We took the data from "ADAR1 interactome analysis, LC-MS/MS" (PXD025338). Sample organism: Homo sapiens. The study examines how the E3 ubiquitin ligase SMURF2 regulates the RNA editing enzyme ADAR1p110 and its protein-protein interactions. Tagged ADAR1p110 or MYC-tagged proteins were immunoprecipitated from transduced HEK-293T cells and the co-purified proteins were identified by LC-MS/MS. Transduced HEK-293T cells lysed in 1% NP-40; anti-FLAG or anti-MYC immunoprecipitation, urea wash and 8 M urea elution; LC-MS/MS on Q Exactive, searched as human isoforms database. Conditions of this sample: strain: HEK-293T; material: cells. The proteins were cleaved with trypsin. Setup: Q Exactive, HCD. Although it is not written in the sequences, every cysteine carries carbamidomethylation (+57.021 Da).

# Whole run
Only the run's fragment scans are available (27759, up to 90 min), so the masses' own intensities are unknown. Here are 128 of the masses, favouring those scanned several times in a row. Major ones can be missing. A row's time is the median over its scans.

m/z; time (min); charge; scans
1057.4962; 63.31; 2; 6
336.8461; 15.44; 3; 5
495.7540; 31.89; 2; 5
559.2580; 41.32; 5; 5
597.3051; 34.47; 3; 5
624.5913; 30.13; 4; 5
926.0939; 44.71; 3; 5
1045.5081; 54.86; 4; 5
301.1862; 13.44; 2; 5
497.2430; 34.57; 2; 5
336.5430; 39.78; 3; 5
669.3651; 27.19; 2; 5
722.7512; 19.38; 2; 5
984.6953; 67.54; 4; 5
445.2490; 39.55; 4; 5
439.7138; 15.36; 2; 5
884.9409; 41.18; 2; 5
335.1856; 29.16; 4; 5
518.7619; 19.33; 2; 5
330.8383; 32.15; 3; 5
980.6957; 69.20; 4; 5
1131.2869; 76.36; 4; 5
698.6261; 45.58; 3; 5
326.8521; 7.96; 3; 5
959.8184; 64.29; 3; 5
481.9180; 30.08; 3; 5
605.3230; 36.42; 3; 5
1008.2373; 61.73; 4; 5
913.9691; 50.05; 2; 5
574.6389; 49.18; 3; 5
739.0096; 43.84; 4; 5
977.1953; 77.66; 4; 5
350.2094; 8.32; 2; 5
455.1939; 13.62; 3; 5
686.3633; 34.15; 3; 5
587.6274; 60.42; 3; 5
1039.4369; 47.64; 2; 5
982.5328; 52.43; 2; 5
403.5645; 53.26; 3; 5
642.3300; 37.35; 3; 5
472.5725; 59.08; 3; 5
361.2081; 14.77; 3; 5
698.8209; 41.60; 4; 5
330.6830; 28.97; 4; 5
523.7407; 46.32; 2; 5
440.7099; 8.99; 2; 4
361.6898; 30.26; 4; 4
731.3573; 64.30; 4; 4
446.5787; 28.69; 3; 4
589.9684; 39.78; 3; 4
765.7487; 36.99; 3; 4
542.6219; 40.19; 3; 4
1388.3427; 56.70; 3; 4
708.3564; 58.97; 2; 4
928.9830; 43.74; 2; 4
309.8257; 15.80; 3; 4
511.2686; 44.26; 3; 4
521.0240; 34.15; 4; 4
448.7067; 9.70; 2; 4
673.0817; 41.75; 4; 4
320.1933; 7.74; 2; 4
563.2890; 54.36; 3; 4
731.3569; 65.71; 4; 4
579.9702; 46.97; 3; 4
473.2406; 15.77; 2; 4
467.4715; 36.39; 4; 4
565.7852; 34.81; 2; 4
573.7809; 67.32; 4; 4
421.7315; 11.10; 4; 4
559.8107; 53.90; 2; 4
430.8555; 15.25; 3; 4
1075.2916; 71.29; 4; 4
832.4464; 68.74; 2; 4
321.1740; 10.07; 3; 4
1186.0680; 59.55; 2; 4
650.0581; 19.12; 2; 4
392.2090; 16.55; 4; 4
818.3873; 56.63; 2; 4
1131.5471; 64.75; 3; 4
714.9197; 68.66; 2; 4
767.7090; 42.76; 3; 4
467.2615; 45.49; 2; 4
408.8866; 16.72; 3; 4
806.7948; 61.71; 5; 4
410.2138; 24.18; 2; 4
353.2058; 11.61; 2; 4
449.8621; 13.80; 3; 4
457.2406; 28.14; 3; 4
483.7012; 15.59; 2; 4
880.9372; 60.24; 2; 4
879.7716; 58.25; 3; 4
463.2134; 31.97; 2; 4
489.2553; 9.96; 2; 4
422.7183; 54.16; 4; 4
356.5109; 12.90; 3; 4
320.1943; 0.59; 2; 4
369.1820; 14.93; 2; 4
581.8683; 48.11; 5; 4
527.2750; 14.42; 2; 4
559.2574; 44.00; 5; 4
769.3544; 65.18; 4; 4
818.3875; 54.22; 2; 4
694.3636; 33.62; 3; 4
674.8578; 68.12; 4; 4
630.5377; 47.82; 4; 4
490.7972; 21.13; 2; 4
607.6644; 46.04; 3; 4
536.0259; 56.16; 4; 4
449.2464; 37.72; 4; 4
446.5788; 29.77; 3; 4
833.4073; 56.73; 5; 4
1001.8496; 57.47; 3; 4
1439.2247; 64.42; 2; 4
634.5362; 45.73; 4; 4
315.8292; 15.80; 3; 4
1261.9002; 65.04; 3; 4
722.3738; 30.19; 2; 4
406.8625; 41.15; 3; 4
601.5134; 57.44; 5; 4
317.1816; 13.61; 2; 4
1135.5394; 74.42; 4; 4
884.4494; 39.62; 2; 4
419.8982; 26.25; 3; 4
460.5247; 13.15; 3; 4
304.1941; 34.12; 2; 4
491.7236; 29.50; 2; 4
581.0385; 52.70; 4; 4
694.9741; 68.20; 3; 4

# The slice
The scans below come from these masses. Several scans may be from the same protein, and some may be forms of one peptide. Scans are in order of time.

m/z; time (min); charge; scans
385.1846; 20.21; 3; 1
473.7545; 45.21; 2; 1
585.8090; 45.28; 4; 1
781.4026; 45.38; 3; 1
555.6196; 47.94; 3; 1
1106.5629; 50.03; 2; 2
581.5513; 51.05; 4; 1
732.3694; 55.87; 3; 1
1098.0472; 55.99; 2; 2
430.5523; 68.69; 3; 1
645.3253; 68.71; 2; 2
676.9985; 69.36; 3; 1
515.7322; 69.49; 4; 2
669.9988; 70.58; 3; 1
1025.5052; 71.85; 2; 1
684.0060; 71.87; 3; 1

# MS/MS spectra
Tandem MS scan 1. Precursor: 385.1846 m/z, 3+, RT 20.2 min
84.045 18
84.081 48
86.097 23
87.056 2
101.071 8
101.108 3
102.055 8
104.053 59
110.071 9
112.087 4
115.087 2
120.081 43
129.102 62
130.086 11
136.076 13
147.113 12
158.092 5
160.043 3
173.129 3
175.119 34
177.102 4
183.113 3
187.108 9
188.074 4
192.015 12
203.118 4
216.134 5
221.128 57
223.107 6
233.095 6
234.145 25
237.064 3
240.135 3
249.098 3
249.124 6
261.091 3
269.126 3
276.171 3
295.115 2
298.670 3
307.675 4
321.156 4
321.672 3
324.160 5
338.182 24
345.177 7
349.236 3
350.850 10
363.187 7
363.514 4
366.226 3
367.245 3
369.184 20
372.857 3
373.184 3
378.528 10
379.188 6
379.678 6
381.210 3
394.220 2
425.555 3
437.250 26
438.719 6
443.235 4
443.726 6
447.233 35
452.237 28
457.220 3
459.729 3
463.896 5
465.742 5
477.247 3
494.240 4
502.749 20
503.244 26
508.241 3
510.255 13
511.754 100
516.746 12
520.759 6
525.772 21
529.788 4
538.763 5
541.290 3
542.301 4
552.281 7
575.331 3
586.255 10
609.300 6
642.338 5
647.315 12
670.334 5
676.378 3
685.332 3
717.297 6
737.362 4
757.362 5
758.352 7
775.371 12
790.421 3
Leading candidate: MERQGDVYR
Posterior probability: 99%
Competing matches: nothing close
Fragment ions:
175.119  y1
338.182  y2
437.250  y3
552.281  y4
609.300  y5
737.362  y6
369.184  y6 2+
447.233  y7 2+
511.754  y8 2+
261.091  b2
717.297  b6
158.092  y1-NH3
321.156  y2-NH3
438.719  y7-NH3 2+
502.749  y8-H2O 2+
503.244  y8-NH3 2+
233.095  a2
379.188  precursor-H2O 3+
84.045  immonium E-H2O
101.071  immonium Q
102.055  immonium E
104.053  immonium M
112.087  immonium R-NH3
136.076  immonium Y

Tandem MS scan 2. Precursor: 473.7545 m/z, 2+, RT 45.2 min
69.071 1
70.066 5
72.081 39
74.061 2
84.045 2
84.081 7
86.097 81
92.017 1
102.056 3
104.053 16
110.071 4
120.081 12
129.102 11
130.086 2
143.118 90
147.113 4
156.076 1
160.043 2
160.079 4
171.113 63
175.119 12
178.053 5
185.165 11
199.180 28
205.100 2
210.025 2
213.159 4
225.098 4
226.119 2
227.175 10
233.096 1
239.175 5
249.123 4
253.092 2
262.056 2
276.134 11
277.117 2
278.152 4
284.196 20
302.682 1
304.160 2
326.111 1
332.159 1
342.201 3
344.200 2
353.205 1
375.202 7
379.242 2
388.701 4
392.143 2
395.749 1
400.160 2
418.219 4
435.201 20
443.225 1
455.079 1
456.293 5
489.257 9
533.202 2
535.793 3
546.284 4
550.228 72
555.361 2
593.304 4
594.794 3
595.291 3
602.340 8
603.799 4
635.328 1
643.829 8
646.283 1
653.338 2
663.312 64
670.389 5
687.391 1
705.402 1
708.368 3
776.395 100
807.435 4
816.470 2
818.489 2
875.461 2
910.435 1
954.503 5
Leading candidate: AVLIDMER
Posterior probability: 99%
Competing matches: nothing close
Fragment ions:
175.119  y1
304.160  y2
435.201  y3
550.228  y4
663.312  y5
332.159  y5 2+
776.395  y6
388.701  y6 2+
875.461  y7
171.113  b2
284.196  b3
533.202  y4-NH3
646.283  y5-NH3
143.118  a2
185.165  int(VL-CO)
199.180  int(LI-CO)
213.159  int(VL)
227.175  int(LI)
342.201  int(LID)
72.081  immonium V
84.045  immonium E-H2O
86.097  immonium L/I
102.056  immonium E
104.053  immonium M

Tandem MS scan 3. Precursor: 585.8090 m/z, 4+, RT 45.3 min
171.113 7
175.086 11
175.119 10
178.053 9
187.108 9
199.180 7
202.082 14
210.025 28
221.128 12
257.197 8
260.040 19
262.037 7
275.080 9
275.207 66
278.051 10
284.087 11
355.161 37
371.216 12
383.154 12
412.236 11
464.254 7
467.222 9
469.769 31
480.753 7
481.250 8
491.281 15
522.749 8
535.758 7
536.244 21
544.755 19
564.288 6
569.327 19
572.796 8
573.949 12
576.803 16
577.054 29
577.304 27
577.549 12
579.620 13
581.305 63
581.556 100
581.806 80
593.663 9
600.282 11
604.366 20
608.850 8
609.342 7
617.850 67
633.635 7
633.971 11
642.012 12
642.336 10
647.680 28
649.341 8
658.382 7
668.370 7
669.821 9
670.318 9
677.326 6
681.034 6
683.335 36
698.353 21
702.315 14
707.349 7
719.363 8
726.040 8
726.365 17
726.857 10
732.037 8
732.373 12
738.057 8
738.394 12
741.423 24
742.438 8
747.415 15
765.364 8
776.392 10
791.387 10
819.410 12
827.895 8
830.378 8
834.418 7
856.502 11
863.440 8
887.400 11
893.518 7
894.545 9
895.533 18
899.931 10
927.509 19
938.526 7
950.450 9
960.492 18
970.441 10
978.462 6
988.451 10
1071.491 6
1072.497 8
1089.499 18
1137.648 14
Leading candidate: QGDVYRQGTTPPIWHLTDKK
Posterior probability: 99%
Competing matches: nothing close
Fragment ions:
275.207  y2
491.281  y4
604.366  y5
741.423  y6
371.216  y6 2+
927.509  y7
464.254  y7 2+
1137.648  y9
569.327  y9 2+
617.850  y10 2+
412.236  y10 3+
668.370  y11 2+
747.415  y13 2+
647.680  y16 3+
738.057  y19 3+
707.349  b13 2+
579.620  b15 3+
732.037  b19 3+
257.197  y2-H2O
187.108  y3-NH3 2+
608.850  y10-H2O 2+
609.342  y10-NH3 2+
738.394  y13-H2O 2+
284.087  b3-NH3
383.154  b4-NH3
702.315  b6-NH3
830.378  b7-NH3
887.400  b8-NH3
988.451  b9-NH3
1089.499  b10-NH3
544.755  b10-H2O 2+
698.353  b13-H2O 2+
791.387  b14-H2O 2+
581.305  precursor-H2O 4+
581.556  precursor-NH3 4+
467.222  int(HLTD)
581.806  precursor-NH3 4+ iso1
732.373  b19 3+ iso1

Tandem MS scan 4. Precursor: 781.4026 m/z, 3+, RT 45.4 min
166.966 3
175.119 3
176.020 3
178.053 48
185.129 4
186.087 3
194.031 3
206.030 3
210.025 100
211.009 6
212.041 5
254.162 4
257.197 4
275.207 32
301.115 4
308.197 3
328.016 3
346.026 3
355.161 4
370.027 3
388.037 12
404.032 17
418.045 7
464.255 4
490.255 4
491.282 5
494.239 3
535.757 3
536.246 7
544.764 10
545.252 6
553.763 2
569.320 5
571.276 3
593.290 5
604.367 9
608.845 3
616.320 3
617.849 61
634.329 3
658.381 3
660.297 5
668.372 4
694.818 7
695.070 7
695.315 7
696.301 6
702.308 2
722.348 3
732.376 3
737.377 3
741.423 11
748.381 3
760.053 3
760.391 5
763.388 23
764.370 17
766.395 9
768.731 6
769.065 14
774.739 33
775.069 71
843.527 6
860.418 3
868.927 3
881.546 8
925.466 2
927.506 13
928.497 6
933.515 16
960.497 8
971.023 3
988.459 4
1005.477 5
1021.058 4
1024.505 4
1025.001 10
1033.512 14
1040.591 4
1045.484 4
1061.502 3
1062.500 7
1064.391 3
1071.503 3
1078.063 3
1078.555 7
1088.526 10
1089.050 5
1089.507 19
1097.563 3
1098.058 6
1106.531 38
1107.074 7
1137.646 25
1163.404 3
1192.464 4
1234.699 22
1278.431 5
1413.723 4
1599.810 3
Leading candidate: QGDVYRQGTTPPIWHLTDKK via the M+2 peak
Posterior probability: 90%
Competing matches: nothing close
Fragment ions:
275.207  y2
491.282  y4
604.367  y5
741.423  y6
927.506  y7
464.255  y7 2+
1040.591  y8
1137.646  y9
569.320  y9 2+
1234.699  y10
617.849  y10 2+
668.372  y11 2+
971.023  y16 2+
1078.063  y18 2+
186.087  b2
301.115  b3
1005.477  b9
1106.531  b10
553.763  b10 2+
1413.723  b13
1599.810  b14
868.927  b15 2+
925.466  b16 2+
1033.512  b18 2+
1097.563  b19 2+
257.197  y2-H2O
608.845  y10-H2O 2+
1098.058  y19-NH3 2+
702.308  b6-NH3
988.459  b9-NH3
494.239  b9-H2O 2+
1088.526  b10-H2O
1089.507  b10-NH3
544.764  b10-H2O 2+
545.252  b10-NH3 2+
593.290  b11-H2O 2+
860.418  b15-NH3 2+
1024.505  b18-H2O 2+
1025.001  b18-NH3 2+
1089.050  b19-NH3 2+
774.739  precursor-H2O 3+
775.069  precursor-NH3 3+
308.197  int(PPI)
1078.555  y18 2+ iso1

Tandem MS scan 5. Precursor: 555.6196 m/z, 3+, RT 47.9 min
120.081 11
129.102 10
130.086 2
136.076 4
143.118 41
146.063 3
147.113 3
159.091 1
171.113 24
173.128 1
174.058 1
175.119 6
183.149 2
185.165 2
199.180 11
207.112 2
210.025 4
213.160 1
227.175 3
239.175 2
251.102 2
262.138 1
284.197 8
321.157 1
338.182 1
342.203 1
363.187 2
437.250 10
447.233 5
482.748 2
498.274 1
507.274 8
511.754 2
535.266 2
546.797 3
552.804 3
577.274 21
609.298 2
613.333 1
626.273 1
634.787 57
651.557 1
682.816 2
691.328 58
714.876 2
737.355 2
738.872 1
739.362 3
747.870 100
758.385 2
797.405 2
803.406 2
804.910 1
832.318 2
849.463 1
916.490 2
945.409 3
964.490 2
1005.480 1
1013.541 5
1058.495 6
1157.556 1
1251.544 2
Compared with scan 1, the neutral mass is about 511.30 Da heavier. Shared peaks include scan 1's y1, y2, y3, y5, y6, y7 2+ and y8 2+.
Leading candidate: AVLIDMERQGDVYR
Posterior probability: 99%
Competing matches: nothing close
Fragment ions:
175.119  y1
338.182  y2
437.250  y3
609.298  y5
737.355  y6
447.233  y7 2+
511.754  y8 2+
577.274  y9 2+
634.787  y10 2+
691.328  y11 2+
747.870  y12 2+
797.405  y13 2+
171.113  b2
284.197  b3
321.157  y2-NH3
1005.480  y8-NH3
1251.544  y10-NH3
626.273  y10-NH3 2+
682.816  y11-NH3 2+
738.872  y12-H2O 2+
739.362  y12-NH3 2+
143.118  a2
185.165  int(VL-CO)
199.180  int(LI-CO)
213.160  int(VL)
227.175  int(LI)
342.203  int(LID)
136.076  immonium Y

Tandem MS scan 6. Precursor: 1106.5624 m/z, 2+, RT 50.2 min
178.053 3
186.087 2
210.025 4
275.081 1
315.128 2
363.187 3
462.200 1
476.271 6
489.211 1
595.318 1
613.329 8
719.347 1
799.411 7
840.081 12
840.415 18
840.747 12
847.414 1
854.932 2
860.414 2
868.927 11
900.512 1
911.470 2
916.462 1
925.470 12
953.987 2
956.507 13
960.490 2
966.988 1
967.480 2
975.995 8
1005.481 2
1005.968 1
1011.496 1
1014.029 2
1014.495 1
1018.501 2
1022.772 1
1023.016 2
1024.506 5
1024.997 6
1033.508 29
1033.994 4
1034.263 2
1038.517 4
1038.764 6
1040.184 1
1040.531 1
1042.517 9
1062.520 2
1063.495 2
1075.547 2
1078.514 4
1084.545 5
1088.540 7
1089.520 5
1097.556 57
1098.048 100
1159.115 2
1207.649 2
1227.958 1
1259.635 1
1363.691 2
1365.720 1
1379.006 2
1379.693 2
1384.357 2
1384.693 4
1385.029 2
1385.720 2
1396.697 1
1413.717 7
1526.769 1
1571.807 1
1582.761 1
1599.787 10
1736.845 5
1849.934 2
Compared with scan 3, the neutral mass is about 128.10 Da lighter. Moved by the same mass: that scan's y4 to 363.187 (y3 here), y5 to 476.271 (y4 here), y6 to 613.329 (y5 here), y7 to 799.411 (y6 here).
Leading candidate: QGDVYRQGTTPPIWHLTDK
Posterior probability: 99%
Competing matches: nothing close
Fragment ions:
363.187  y3
476.271  y4
613.329  y5
799.411  y6
1207.649  y10
1365.720  y12
956.507  y16 2+
1014.029  y17 2+
186.087  b2
719.347  b6
847.414  b7
1005.481  b9
1413.717  b13
1599.787  b14
1736.845  b15
868.927  b15 2+
1849.934  b16
925.470  b16 2+
975.995  b17 2+
1033.508  b18 2+
595.318  y5-H2O
1396.697  b13-NH3
1582.761  b14-NH3
860.414  b15-NH3 2+
916.462  b16-H2O 2+
966.988  b17-H2O 2+
967.480  b17-NH3 2+
1024.506  b18-H2O 2+
1024.997  b18-NH3 2+
1385.720  a13
1571.807  a14
1097.556  precursor-H2O 2+
1098.048  precursor-NH3 2+

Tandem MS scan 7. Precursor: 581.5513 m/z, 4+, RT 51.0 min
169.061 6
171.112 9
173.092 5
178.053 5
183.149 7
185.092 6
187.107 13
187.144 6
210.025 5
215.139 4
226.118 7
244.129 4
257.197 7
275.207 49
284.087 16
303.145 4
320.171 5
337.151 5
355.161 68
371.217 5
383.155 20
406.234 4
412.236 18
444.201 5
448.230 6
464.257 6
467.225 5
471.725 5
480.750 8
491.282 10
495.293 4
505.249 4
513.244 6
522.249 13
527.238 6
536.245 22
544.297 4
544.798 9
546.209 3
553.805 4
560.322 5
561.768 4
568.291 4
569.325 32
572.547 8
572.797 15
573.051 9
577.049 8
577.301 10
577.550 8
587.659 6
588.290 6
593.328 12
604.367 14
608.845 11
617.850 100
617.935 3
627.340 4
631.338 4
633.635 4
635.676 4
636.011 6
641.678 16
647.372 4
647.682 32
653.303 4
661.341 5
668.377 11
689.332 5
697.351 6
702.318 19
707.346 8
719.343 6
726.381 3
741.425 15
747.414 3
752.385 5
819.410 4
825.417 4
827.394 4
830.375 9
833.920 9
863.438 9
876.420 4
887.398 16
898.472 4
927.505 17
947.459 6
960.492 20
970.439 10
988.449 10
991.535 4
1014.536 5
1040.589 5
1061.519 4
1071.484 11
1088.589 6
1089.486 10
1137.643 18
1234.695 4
Against scan 3, this peptide measures about 17.03 Da lighter. Shared peaks include that scan's y7 2+, y9, y9 2+, y10 2+, y10 3+, y11 2+, y13 2+ and y16 3+.
Leading candidate: (pyro)-QGDVYRQGTTPPIWHLTDKK
Posterior probability: 99%
Competing matches: nothing close
Fragment ions:
275.207  y2
491.282  y4
604.367  y5
741.425  y6
371.217  y6 2+
927.505  y7
464.257  y7 2+
1040.589  y8
1137.643  y9
569.325  y9 2+
1234.695  y10
617.850  y10 2+
412.236  y10 3+
668.377  y11 2+
747.414  y13 2+
593.328  y15 3+
647.682  y16 3+
169.061  b2
284.087  b3
383.155  b4
702.318  b6
830.375  b7
887.398  b8
444.201  b8 2+
988.449  b9
1089.486  b10
257.197  y2-H2O
187.107  y3-NH3 2+
560.322  y9-H2O 2+
608.845  y10-H2O 2+
970.439  b9-H2O
1071.484  b10-H2O
536.245  b10-H2O 2+
355.161  a4
577.049  precursor-H2O 4+
187.144  int(LT-CO)
215.139  int(LT)
244.129  int(DK)
320.171  int(YR)
448.230  int(YRQ)
467.225  int(HLTD)
505.249  int(YRQG)
631.338  int(PPIWH)
577.301  precursor-H2O 4+ iso1
577.550  precursor-H2O 4+ iso2

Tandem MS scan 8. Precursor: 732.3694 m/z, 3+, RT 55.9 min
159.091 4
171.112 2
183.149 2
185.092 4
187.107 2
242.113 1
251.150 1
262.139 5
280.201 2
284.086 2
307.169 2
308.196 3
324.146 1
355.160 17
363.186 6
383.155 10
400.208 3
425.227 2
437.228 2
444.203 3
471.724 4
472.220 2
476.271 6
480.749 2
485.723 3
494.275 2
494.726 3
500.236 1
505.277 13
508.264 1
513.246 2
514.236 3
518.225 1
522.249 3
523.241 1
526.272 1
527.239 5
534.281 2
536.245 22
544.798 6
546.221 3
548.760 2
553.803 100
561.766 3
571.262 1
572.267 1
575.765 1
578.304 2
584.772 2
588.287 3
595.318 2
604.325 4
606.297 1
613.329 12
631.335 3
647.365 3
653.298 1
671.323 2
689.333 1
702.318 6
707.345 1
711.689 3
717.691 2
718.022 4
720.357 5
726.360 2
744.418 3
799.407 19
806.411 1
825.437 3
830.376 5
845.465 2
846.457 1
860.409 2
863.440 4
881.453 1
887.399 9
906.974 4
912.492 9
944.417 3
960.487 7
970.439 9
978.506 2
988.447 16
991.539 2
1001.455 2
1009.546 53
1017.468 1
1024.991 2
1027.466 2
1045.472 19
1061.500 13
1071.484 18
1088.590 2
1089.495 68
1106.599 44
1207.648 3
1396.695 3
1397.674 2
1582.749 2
Compared with scan 6, this peptide measures about 17.02 Da lighter. The peaks in common include that scan's y3, y4, y5, y6 and y10. Shifted by that mass: that scan's b6 to 702.318, b7 to 830.376, b9 to 988.447, b13 to 1396.695, b14 to 1582.749.
Leading candidate: (pyro)-QGDVYRQGTTPPIWHLTDK
Posterior probability: 99%
Competing matches: nothing close
Fragment ions:
262.139  y2
363.186  y3
476.271  y4
613.329  y5
307.169  y5 2+
799.407  y6
400.208  y6 2+
912.492  y7
1009.546  y8
505.277  y8 2+
1106.599  y9
553.803  y9 2+
1207.648  y10
604.325  y10 2+
825.437  y14 2+
906.974  y15 2+
284.086  b3
383.155  b4
546.221  b5
702.318  b6
830.376  b7
887.399  b8
444.203  b8 2+
988.447  b9
494.726  b9 2+
1089.495  b10
1396.695  b13
1582.749  b14
860.409  b15 2+
1024.991  b18 2+
595.318  y5-H2O
991.539  y8-H2O
1088.590  y9-H2O
544.798  y9-H2O 2+
970.439  b9-H2O
485.723  b9-H2O 2+
1071.484  b10-H2O
536.245  b10-H2O 2+
584.772  b11-H2O 2+
355.160  a4
518.225  a5
1061.500  a10
726.360  precursor-H2O 3+
251.150  int(HL)
308.196  int(PPI)
324.146  int(WH)
437.228  int(IWH)
494.275  int(PPIW)
534.281  int(PIWH)
631.335  int(PPIWH)
647.365  int(PIWHL)
744.418  int(PPIWHL)
159.091  immonium W

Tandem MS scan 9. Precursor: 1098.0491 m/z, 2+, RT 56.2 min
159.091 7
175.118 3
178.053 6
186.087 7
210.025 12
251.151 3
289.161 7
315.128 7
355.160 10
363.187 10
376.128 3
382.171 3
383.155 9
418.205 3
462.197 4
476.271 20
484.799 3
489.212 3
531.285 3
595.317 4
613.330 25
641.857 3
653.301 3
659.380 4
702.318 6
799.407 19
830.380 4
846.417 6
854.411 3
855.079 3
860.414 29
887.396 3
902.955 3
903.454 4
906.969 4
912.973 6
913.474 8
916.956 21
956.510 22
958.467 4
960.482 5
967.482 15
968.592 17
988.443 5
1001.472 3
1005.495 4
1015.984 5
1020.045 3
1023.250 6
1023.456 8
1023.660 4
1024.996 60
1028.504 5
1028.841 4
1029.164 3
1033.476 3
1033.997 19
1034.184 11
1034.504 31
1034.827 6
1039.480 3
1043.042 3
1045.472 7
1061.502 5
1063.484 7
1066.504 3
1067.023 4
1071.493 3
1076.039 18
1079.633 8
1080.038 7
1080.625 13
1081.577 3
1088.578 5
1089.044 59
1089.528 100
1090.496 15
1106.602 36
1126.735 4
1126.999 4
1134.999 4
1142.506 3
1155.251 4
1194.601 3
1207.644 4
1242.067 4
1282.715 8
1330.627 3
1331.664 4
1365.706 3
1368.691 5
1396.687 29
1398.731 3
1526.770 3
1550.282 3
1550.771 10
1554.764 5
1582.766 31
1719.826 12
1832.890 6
Same neutral mass as scan 8, in a different charge state and at about the same time. The peaks in common include scan 8's b18 2+, y3, y4, y5, y6, y9, y10 and y15 2+.
Leading candidate: (pyro)-QGDVYRQGTTPPIWHLTDK
Posterior probability: 99%
Competing matches: nothing close
Fragment ions:
363.187  y3
476.271  y4
613.330  y5
799.407  y6
1106.602  y9
1207.644  y10
1365.706  y12
906.969  y15 2+
956.510  y16 2+
383.155  b4
702.318  b6
830.380  b7
887.396  b8
988.443  b9
1396.687  b13
1582.766  b14
1719.826  b15
860.414  b15 2+
1832.890  b16
916.956  b16 2+
967.482  b17 2+
1024.996  b18 2+
595.317  y5-H2O
1088.578  y9-H2O
1005.495  y17-NH3 2+
1071.493  b10-H2O
958.467  b17-H2O 2+
1015.984  b18-H2O 2+
355.160  a4
1368.691  a13
1554.764  a14
1089.044  precursor-H2O 2+
1089.528  precursor-NH3 2+
186.087  int(QG)
251.151  int(HL)
159.091  immonium W

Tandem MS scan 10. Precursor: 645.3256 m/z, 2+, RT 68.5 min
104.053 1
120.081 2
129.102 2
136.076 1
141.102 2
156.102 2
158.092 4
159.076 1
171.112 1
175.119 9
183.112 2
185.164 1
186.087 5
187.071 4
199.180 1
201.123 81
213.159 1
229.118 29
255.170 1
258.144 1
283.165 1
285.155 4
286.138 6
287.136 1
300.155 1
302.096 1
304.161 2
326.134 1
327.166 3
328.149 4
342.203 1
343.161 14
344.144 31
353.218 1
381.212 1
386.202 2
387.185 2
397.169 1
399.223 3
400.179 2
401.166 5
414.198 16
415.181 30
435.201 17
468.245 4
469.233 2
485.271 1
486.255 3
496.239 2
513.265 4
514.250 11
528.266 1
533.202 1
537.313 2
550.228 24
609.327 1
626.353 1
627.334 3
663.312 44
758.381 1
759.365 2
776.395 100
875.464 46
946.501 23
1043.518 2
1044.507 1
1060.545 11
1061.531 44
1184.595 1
Against scan 2, this peptide measures about 343.14 Da heavier. The peaks in common include scan 2's y1, y2, y3, y4, y5, y6 and y7. Shifted by that mass: that scan's b2 to 514.250 (b5 here), b3 to 627.334 (b6 here).
Leading candidate: DIN(deam)AVLIDMER
Posterior probability: 99%
Competing matches: nothing close
Fragment ions:
175.119  y1
304.161  y2
435.201  y3
550.228  y4
663.312  y5
776.395  y6
875.464  y7
946.501  y8
1061.531  y9
229.118  b2
344.144  b3
415.181  b4
514.250  b5
627.334  b6
158.092  y1-NH3
287.136  y2-NH3
533.202  y4-NH3
758.381  y6-H2O
759.365  y6-NH3
1043.518  y9-H2O
1044.507  y9-NH3
326.134  b3-H2O
397.169  b4-H2O
496.239  b5-H2O
609.327  b6-H2O
201.123  a2
387.185  a4
486.255  a5
159.076  int(N(deam)A-CO)
171.112  int(AV)
185.164  int(VL-CO)
187.071  int(N(deam)A)
213.159  int(VL)
286.138  int(N(deam)AV)
300.155  int(IN(deam)A)
342.203  int(LID)
399.223  int(IN(deam)AV)
104.053  immonium M

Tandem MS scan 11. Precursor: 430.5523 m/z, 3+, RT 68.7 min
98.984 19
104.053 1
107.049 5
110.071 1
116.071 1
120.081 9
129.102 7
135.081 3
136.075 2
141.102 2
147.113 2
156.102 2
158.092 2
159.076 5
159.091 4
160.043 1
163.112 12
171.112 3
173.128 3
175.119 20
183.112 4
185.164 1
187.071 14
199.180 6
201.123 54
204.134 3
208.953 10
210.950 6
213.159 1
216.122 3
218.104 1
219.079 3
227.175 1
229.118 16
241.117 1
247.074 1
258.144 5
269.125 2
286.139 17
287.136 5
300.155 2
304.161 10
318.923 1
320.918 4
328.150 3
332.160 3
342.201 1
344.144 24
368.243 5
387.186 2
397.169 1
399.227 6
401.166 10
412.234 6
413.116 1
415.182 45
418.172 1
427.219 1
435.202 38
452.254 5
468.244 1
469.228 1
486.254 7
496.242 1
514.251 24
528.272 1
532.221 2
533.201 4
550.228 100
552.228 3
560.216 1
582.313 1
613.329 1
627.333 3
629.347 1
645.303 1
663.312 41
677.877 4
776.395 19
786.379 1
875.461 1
Same neutral mass as scan 10, in a different charge state and at about the same time. The peaks in common include scan 10's b6, y1, y2, y3, y4, y5, y6 and y7.
Leading candidate: DIN(deam)AVLIDMER
Posterior probability: 99%
Competing matches: nothing close
Fragment ions:
175.119  y1
304.161  y2
435.202  y3
218.104  y3 2+
550.228  y4
663.312  y5
332.160  y5 2+
776.395  y6
875.461  y7
229.118  b2
344.144  b3
415.182  b4
514.251  b5
627.333  b6
158.092  y1-NH3
287.136  y2-NH3
418.172  y3-NH3
532.221  y4-H2O
533.201  y4-NH3
645.303  y5-H2O
397.169  b4-H2O
496.242  b5-H2O
201.123  a2
387.186  a4
486.254  a5
159.076  int(N(deam)A-CO)
171.112  int(AV)
185.164  int(VL-CO)
187.071  int(N(deam)A)
199.180  int(LI-CO)
213.159  int(VL)
219.079  int(DM-CO)
227.175  int(LI)
247.074  int(DM)
286.139  int(N(deam)AV)
300.155  int(IN(deam)A)
342.201  int(LID)
104.053  immonium M

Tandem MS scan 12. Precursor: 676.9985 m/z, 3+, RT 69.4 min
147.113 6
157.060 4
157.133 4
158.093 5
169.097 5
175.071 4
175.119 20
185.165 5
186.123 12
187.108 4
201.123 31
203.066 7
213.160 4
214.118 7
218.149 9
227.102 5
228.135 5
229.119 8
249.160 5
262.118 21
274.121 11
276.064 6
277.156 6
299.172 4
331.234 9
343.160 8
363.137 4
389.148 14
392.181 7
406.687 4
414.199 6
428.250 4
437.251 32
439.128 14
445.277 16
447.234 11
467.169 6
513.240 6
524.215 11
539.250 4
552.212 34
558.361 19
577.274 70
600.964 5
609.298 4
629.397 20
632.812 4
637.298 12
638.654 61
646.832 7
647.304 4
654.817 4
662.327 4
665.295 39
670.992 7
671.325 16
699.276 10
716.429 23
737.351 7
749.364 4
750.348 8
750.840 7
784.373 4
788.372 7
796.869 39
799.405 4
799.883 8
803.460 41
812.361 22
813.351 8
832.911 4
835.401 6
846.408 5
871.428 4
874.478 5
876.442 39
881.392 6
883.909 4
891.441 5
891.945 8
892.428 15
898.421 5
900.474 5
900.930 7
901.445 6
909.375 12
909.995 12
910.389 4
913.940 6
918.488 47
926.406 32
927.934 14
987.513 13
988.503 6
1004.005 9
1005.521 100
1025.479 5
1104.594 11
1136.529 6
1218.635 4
Relative to scan 5, this peptide measures about 364.14 Da heavier. The peaks in common include that scan's y1, y3, y5, y6, y7 2+ and y9 2+.
Leading candidate: DINAVLIDMERQGDVYR and a sodium ion in place of a proton (+21.982 Da), position not fixed by the fragments
Posterior probability: 90%
Competing matches: nothing close
Fragment ions:
175.119  y1
437.251  y3
609.298  y5
737.351  y6
447.234  y7 2+
577.274  y9 2+
900.930  y15 2+
600.964  y15 3+
638.654  y16 3+
229.119  b2
343.160  b3
414.199  b4
876.442  b8
1136.529  b10
796.869  b14 2+
846.408  b15 2+
927.934  b16 2+
158.093  y1-NH3
750.348  y12-NH3 2+
799.883  y13-NH3 2+
835.401  y14-NH3 2+
892.428  y15-NH3 2+
201.123  a2
670.992  precursor-H2O 3+
671.325  precursor-NH3 3+
299.172  int(INA)

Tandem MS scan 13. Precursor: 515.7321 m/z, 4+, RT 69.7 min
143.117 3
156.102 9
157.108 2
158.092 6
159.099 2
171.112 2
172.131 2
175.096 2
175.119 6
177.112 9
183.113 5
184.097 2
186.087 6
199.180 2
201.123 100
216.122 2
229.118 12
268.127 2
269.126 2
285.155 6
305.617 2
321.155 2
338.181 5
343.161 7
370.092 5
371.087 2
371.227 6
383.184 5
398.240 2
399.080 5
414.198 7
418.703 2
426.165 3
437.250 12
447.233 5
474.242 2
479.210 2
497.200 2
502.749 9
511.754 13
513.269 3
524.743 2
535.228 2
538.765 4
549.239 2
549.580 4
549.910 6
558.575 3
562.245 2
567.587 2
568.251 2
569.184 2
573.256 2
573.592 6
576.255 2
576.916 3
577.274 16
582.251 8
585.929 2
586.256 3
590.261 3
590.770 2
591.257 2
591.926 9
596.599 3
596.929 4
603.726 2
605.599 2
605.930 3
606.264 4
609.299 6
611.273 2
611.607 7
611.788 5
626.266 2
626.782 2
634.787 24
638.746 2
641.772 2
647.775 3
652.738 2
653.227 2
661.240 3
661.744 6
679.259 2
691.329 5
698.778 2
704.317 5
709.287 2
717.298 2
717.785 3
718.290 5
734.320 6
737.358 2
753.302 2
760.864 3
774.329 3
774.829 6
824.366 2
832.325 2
Leading candidate: unknown

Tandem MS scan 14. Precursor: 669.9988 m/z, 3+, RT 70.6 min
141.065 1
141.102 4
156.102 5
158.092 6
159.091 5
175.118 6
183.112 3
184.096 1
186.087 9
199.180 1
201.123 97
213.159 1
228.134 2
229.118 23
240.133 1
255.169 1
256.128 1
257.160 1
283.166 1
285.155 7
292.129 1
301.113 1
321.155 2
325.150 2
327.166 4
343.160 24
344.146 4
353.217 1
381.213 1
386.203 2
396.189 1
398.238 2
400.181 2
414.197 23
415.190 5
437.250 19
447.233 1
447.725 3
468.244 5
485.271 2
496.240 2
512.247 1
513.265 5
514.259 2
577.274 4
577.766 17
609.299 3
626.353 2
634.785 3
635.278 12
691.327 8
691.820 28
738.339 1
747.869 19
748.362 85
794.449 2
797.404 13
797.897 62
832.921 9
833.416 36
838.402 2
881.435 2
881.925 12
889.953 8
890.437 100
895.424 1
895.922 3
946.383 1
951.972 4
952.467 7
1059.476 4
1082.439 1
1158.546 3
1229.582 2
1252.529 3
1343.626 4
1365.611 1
Against scan 12, the neutral mass is about 21.00 Da lighter. Shared peaks include scan 12's b2, b3, b4, y1, y3 and y5. Shifted by that mass, divided by the ion's charge: scan 12's y15 2+ to 890.437.
Leading candidate: DINAVLIDMERQ(deam)GDVYR
Posterior probability: 99%
Competing matches: nothing close
Fragment ions:
175.118  y1
437.250  y3
609.299  y5
738.339  y6
447.725  y7 2+
512.247  y8 2+
577.766  y9 2+
635.278  y10 2+
691.820  y11 2+
748.362  y12 2+
797.897  y13 2+
833.416  y14 2+
890.437  y15 2+
229.118  b2
343.160  b3
414.197  b4
513.265  b5
626.353  b6
158.092  y1-NH3
321.155  y2-NH3
1252.529  y10-NH3
1365.611  y11-NH3
881.435  y15-H2O 2+
881.925  y15-NH3 2+
325.150  b3-H2O
396.189  b4-H2O
496.240  b5-NH3
201.123  a2
386.203  a4
485.271  a5
186.087  int(NA)
213.159  int(VL)
228.134  int(IN)
285.155  int(NAV)
398.238  int(INAV)
415.190  int(ERQ(deam))

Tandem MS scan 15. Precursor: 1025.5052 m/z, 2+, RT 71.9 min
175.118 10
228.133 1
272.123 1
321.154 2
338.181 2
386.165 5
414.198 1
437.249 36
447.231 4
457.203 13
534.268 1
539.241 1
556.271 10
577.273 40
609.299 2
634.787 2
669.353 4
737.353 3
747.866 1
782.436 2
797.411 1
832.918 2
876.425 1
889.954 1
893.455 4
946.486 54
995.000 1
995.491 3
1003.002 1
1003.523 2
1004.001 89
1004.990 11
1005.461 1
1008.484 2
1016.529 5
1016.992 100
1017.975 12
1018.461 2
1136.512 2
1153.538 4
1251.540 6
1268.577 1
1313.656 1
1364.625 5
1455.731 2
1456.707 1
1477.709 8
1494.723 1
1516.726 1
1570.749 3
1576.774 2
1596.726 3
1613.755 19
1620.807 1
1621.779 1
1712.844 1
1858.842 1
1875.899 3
Relative to scan 12, this peptide measures about 21.02 Da heavier. Recurring here: that scan's y1, y3, y5, y6 and y9 2+.
Leading candidate: (carb)-DINAVLIDMERQGDVYR
Posterior probability: 85%
Competing matches: nothing close
Fragment ions:
175.118  y1
338.181  y2
437.249  y3
609.299  y5
737.353  y6
893.455  y7
1153.538  y9
577.273  y9 2+
1268.577  y10
634.787  y10 2+
1494.723  y12
747.866  y12 2+
797.411  y13 2+
832.918  y14 2+
889.954  y15 2+
946.486  y16 2+
272.123  b2
386.165  b3
457.203  b4
556.271  b5
669.353  b6
782.436  b7
1313.656  b11
1613.755  b14
1712.844  b15
1875.899  b16
321.154  y2-NH3
534.268  y4-H2O
876.425  y7-NH3
1005.461  y8-NH3
1136.512  y9-NH3
1251.540  y10-NH3
1364.625  y11-NH3
1477.709  y12-NH3
1576.774  y13-NH3
539.241  b5-NH3
1596.726  b14-NH3
1858.842  b16-NH3
1016.992  precursor-NH3 2+
228.133  int(IN)

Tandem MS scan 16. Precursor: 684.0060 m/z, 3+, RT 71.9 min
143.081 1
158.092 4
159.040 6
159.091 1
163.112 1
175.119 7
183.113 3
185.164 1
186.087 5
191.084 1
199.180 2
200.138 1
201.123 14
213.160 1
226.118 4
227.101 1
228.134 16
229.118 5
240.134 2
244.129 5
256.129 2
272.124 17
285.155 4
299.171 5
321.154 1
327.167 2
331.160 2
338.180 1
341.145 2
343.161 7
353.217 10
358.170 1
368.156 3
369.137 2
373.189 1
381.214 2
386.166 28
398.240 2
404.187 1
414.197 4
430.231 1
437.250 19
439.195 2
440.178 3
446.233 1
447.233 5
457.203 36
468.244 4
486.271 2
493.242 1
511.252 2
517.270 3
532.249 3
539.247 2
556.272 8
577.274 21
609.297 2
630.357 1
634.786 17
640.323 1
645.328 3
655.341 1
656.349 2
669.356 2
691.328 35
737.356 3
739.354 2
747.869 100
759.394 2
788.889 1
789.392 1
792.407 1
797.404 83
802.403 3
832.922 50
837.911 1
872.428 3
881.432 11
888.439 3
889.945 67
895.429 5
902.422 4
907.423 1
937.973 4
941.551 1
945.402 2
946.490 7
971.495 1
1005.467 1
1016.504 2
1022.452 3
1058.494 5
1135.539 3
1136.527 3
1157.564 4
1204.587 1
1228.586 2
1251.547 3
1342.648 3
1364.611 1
The same neutral mass as scan 15, in a different charge state and at about the same time. The peaks in common include that scan's y6, y9 2+, y10 2+, y12 2+, y13 2+, y14 2+, y15 2+ and y16 2+.
Leading candidate: (carb)-DINAVLIDMERQGDVYR
Posterior probability: 85%
Competing matches: nothing close
Fragment ions:
175.119  y1
338.180  y2
437.250  y3
609.297  y5
737.356  y6
447.233  y7 2+
577.274  y9 2+
634.786  y10 2+
691.328  y11 2+
747.869  y12 2+
797.404  y13 2+
832.922  y14 2+
889.945  y15 2+
946.490  y16 2+
159.040  b1
272.124  b2
386.166  b3
457.203  b4
556.272  b5
669.356  b6
158.092  y1-NH3
321.154  y2-NH3
1005.467  y8-NH3
1135.539  y9-H2O
1251.547  y10-NH3
739.354  y12-NH3 2+
788.889  y13-NH3 2+
881.432  y15-NH3 2+
937.973  y16-NH3 2+
368.156  b3-H2O
369.137  b3-NH3
439.195  b4-H2O
440.178  b4-NH3
539.247  b5-NH3
244.129  a2
358.170  a3
185.164  int(VL-CO)
186.087  int(NA)
200.138  int(IN-CO)
201.123  int(ID-CO)
213.160  int(VL)
228.134  int(IN)
229.118  int(ID)
285.155  int(NAV)
299.171  int(INA)
398.240  int(INAV)
789.392  y13-NH3 2+ iso1

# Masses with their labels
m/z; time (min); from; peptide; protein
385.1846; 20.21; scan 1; MERQGDVYR; ADAR
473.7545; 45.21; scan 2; AVLIDMER; ADAR
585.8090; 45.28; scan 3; QGDVYRQGTTPPIWHLTDKK; ADAR
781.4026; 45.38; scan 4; QGDVYRQGTTPPIWHLTDKK via the M+2 peak; ADAR
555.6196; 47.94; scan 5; AVLIDMERQGDVYR; ADAR
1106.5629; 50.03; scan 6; QGDVYRQGTTPPIWHLTDK; ADAR
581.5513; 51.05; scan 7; (pyro)-QGDVYRQGTTPPIWHLTDKK; ADAR
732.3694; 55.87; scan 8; (pyro)-QGDVYRQGTTPPIWHLTDK; ADAR
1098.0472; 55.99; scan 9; (pyro)-QGDVYRQGTTPPIWHLTDK; ADAR
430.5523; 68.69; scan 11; DIN(deam)AVLIDMER; ADAR
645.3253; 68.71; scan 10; DIN(deam)AVLIDMER; ADAR
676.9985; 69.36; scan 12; DINAVLIDMERQGDVYR with a sodium ion in place of a proton (+21.982 Da) (unlocalised); ADAR
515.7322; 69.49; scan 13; unlabelled; -
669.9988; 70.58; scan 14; DINAVLIDMERQ(deam)GDVYR; ADAR
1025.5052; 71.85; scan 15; (carb)-DINAVLIDMERQGDVYR; ADAR
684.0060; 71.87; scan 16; (carb)-DINAVLIDMERQGDVYR; ADAR

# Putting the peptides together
- Scans 1, 2, 3, 4, 5, 6, 7, 8, 9, 10, 11, 12, 14, 15 and 16: 7 peptides of Double-stranded RNA-specific adenosine deaminase (ADAR, P55265). These scans cover residues 329-359 of its 1226 residues.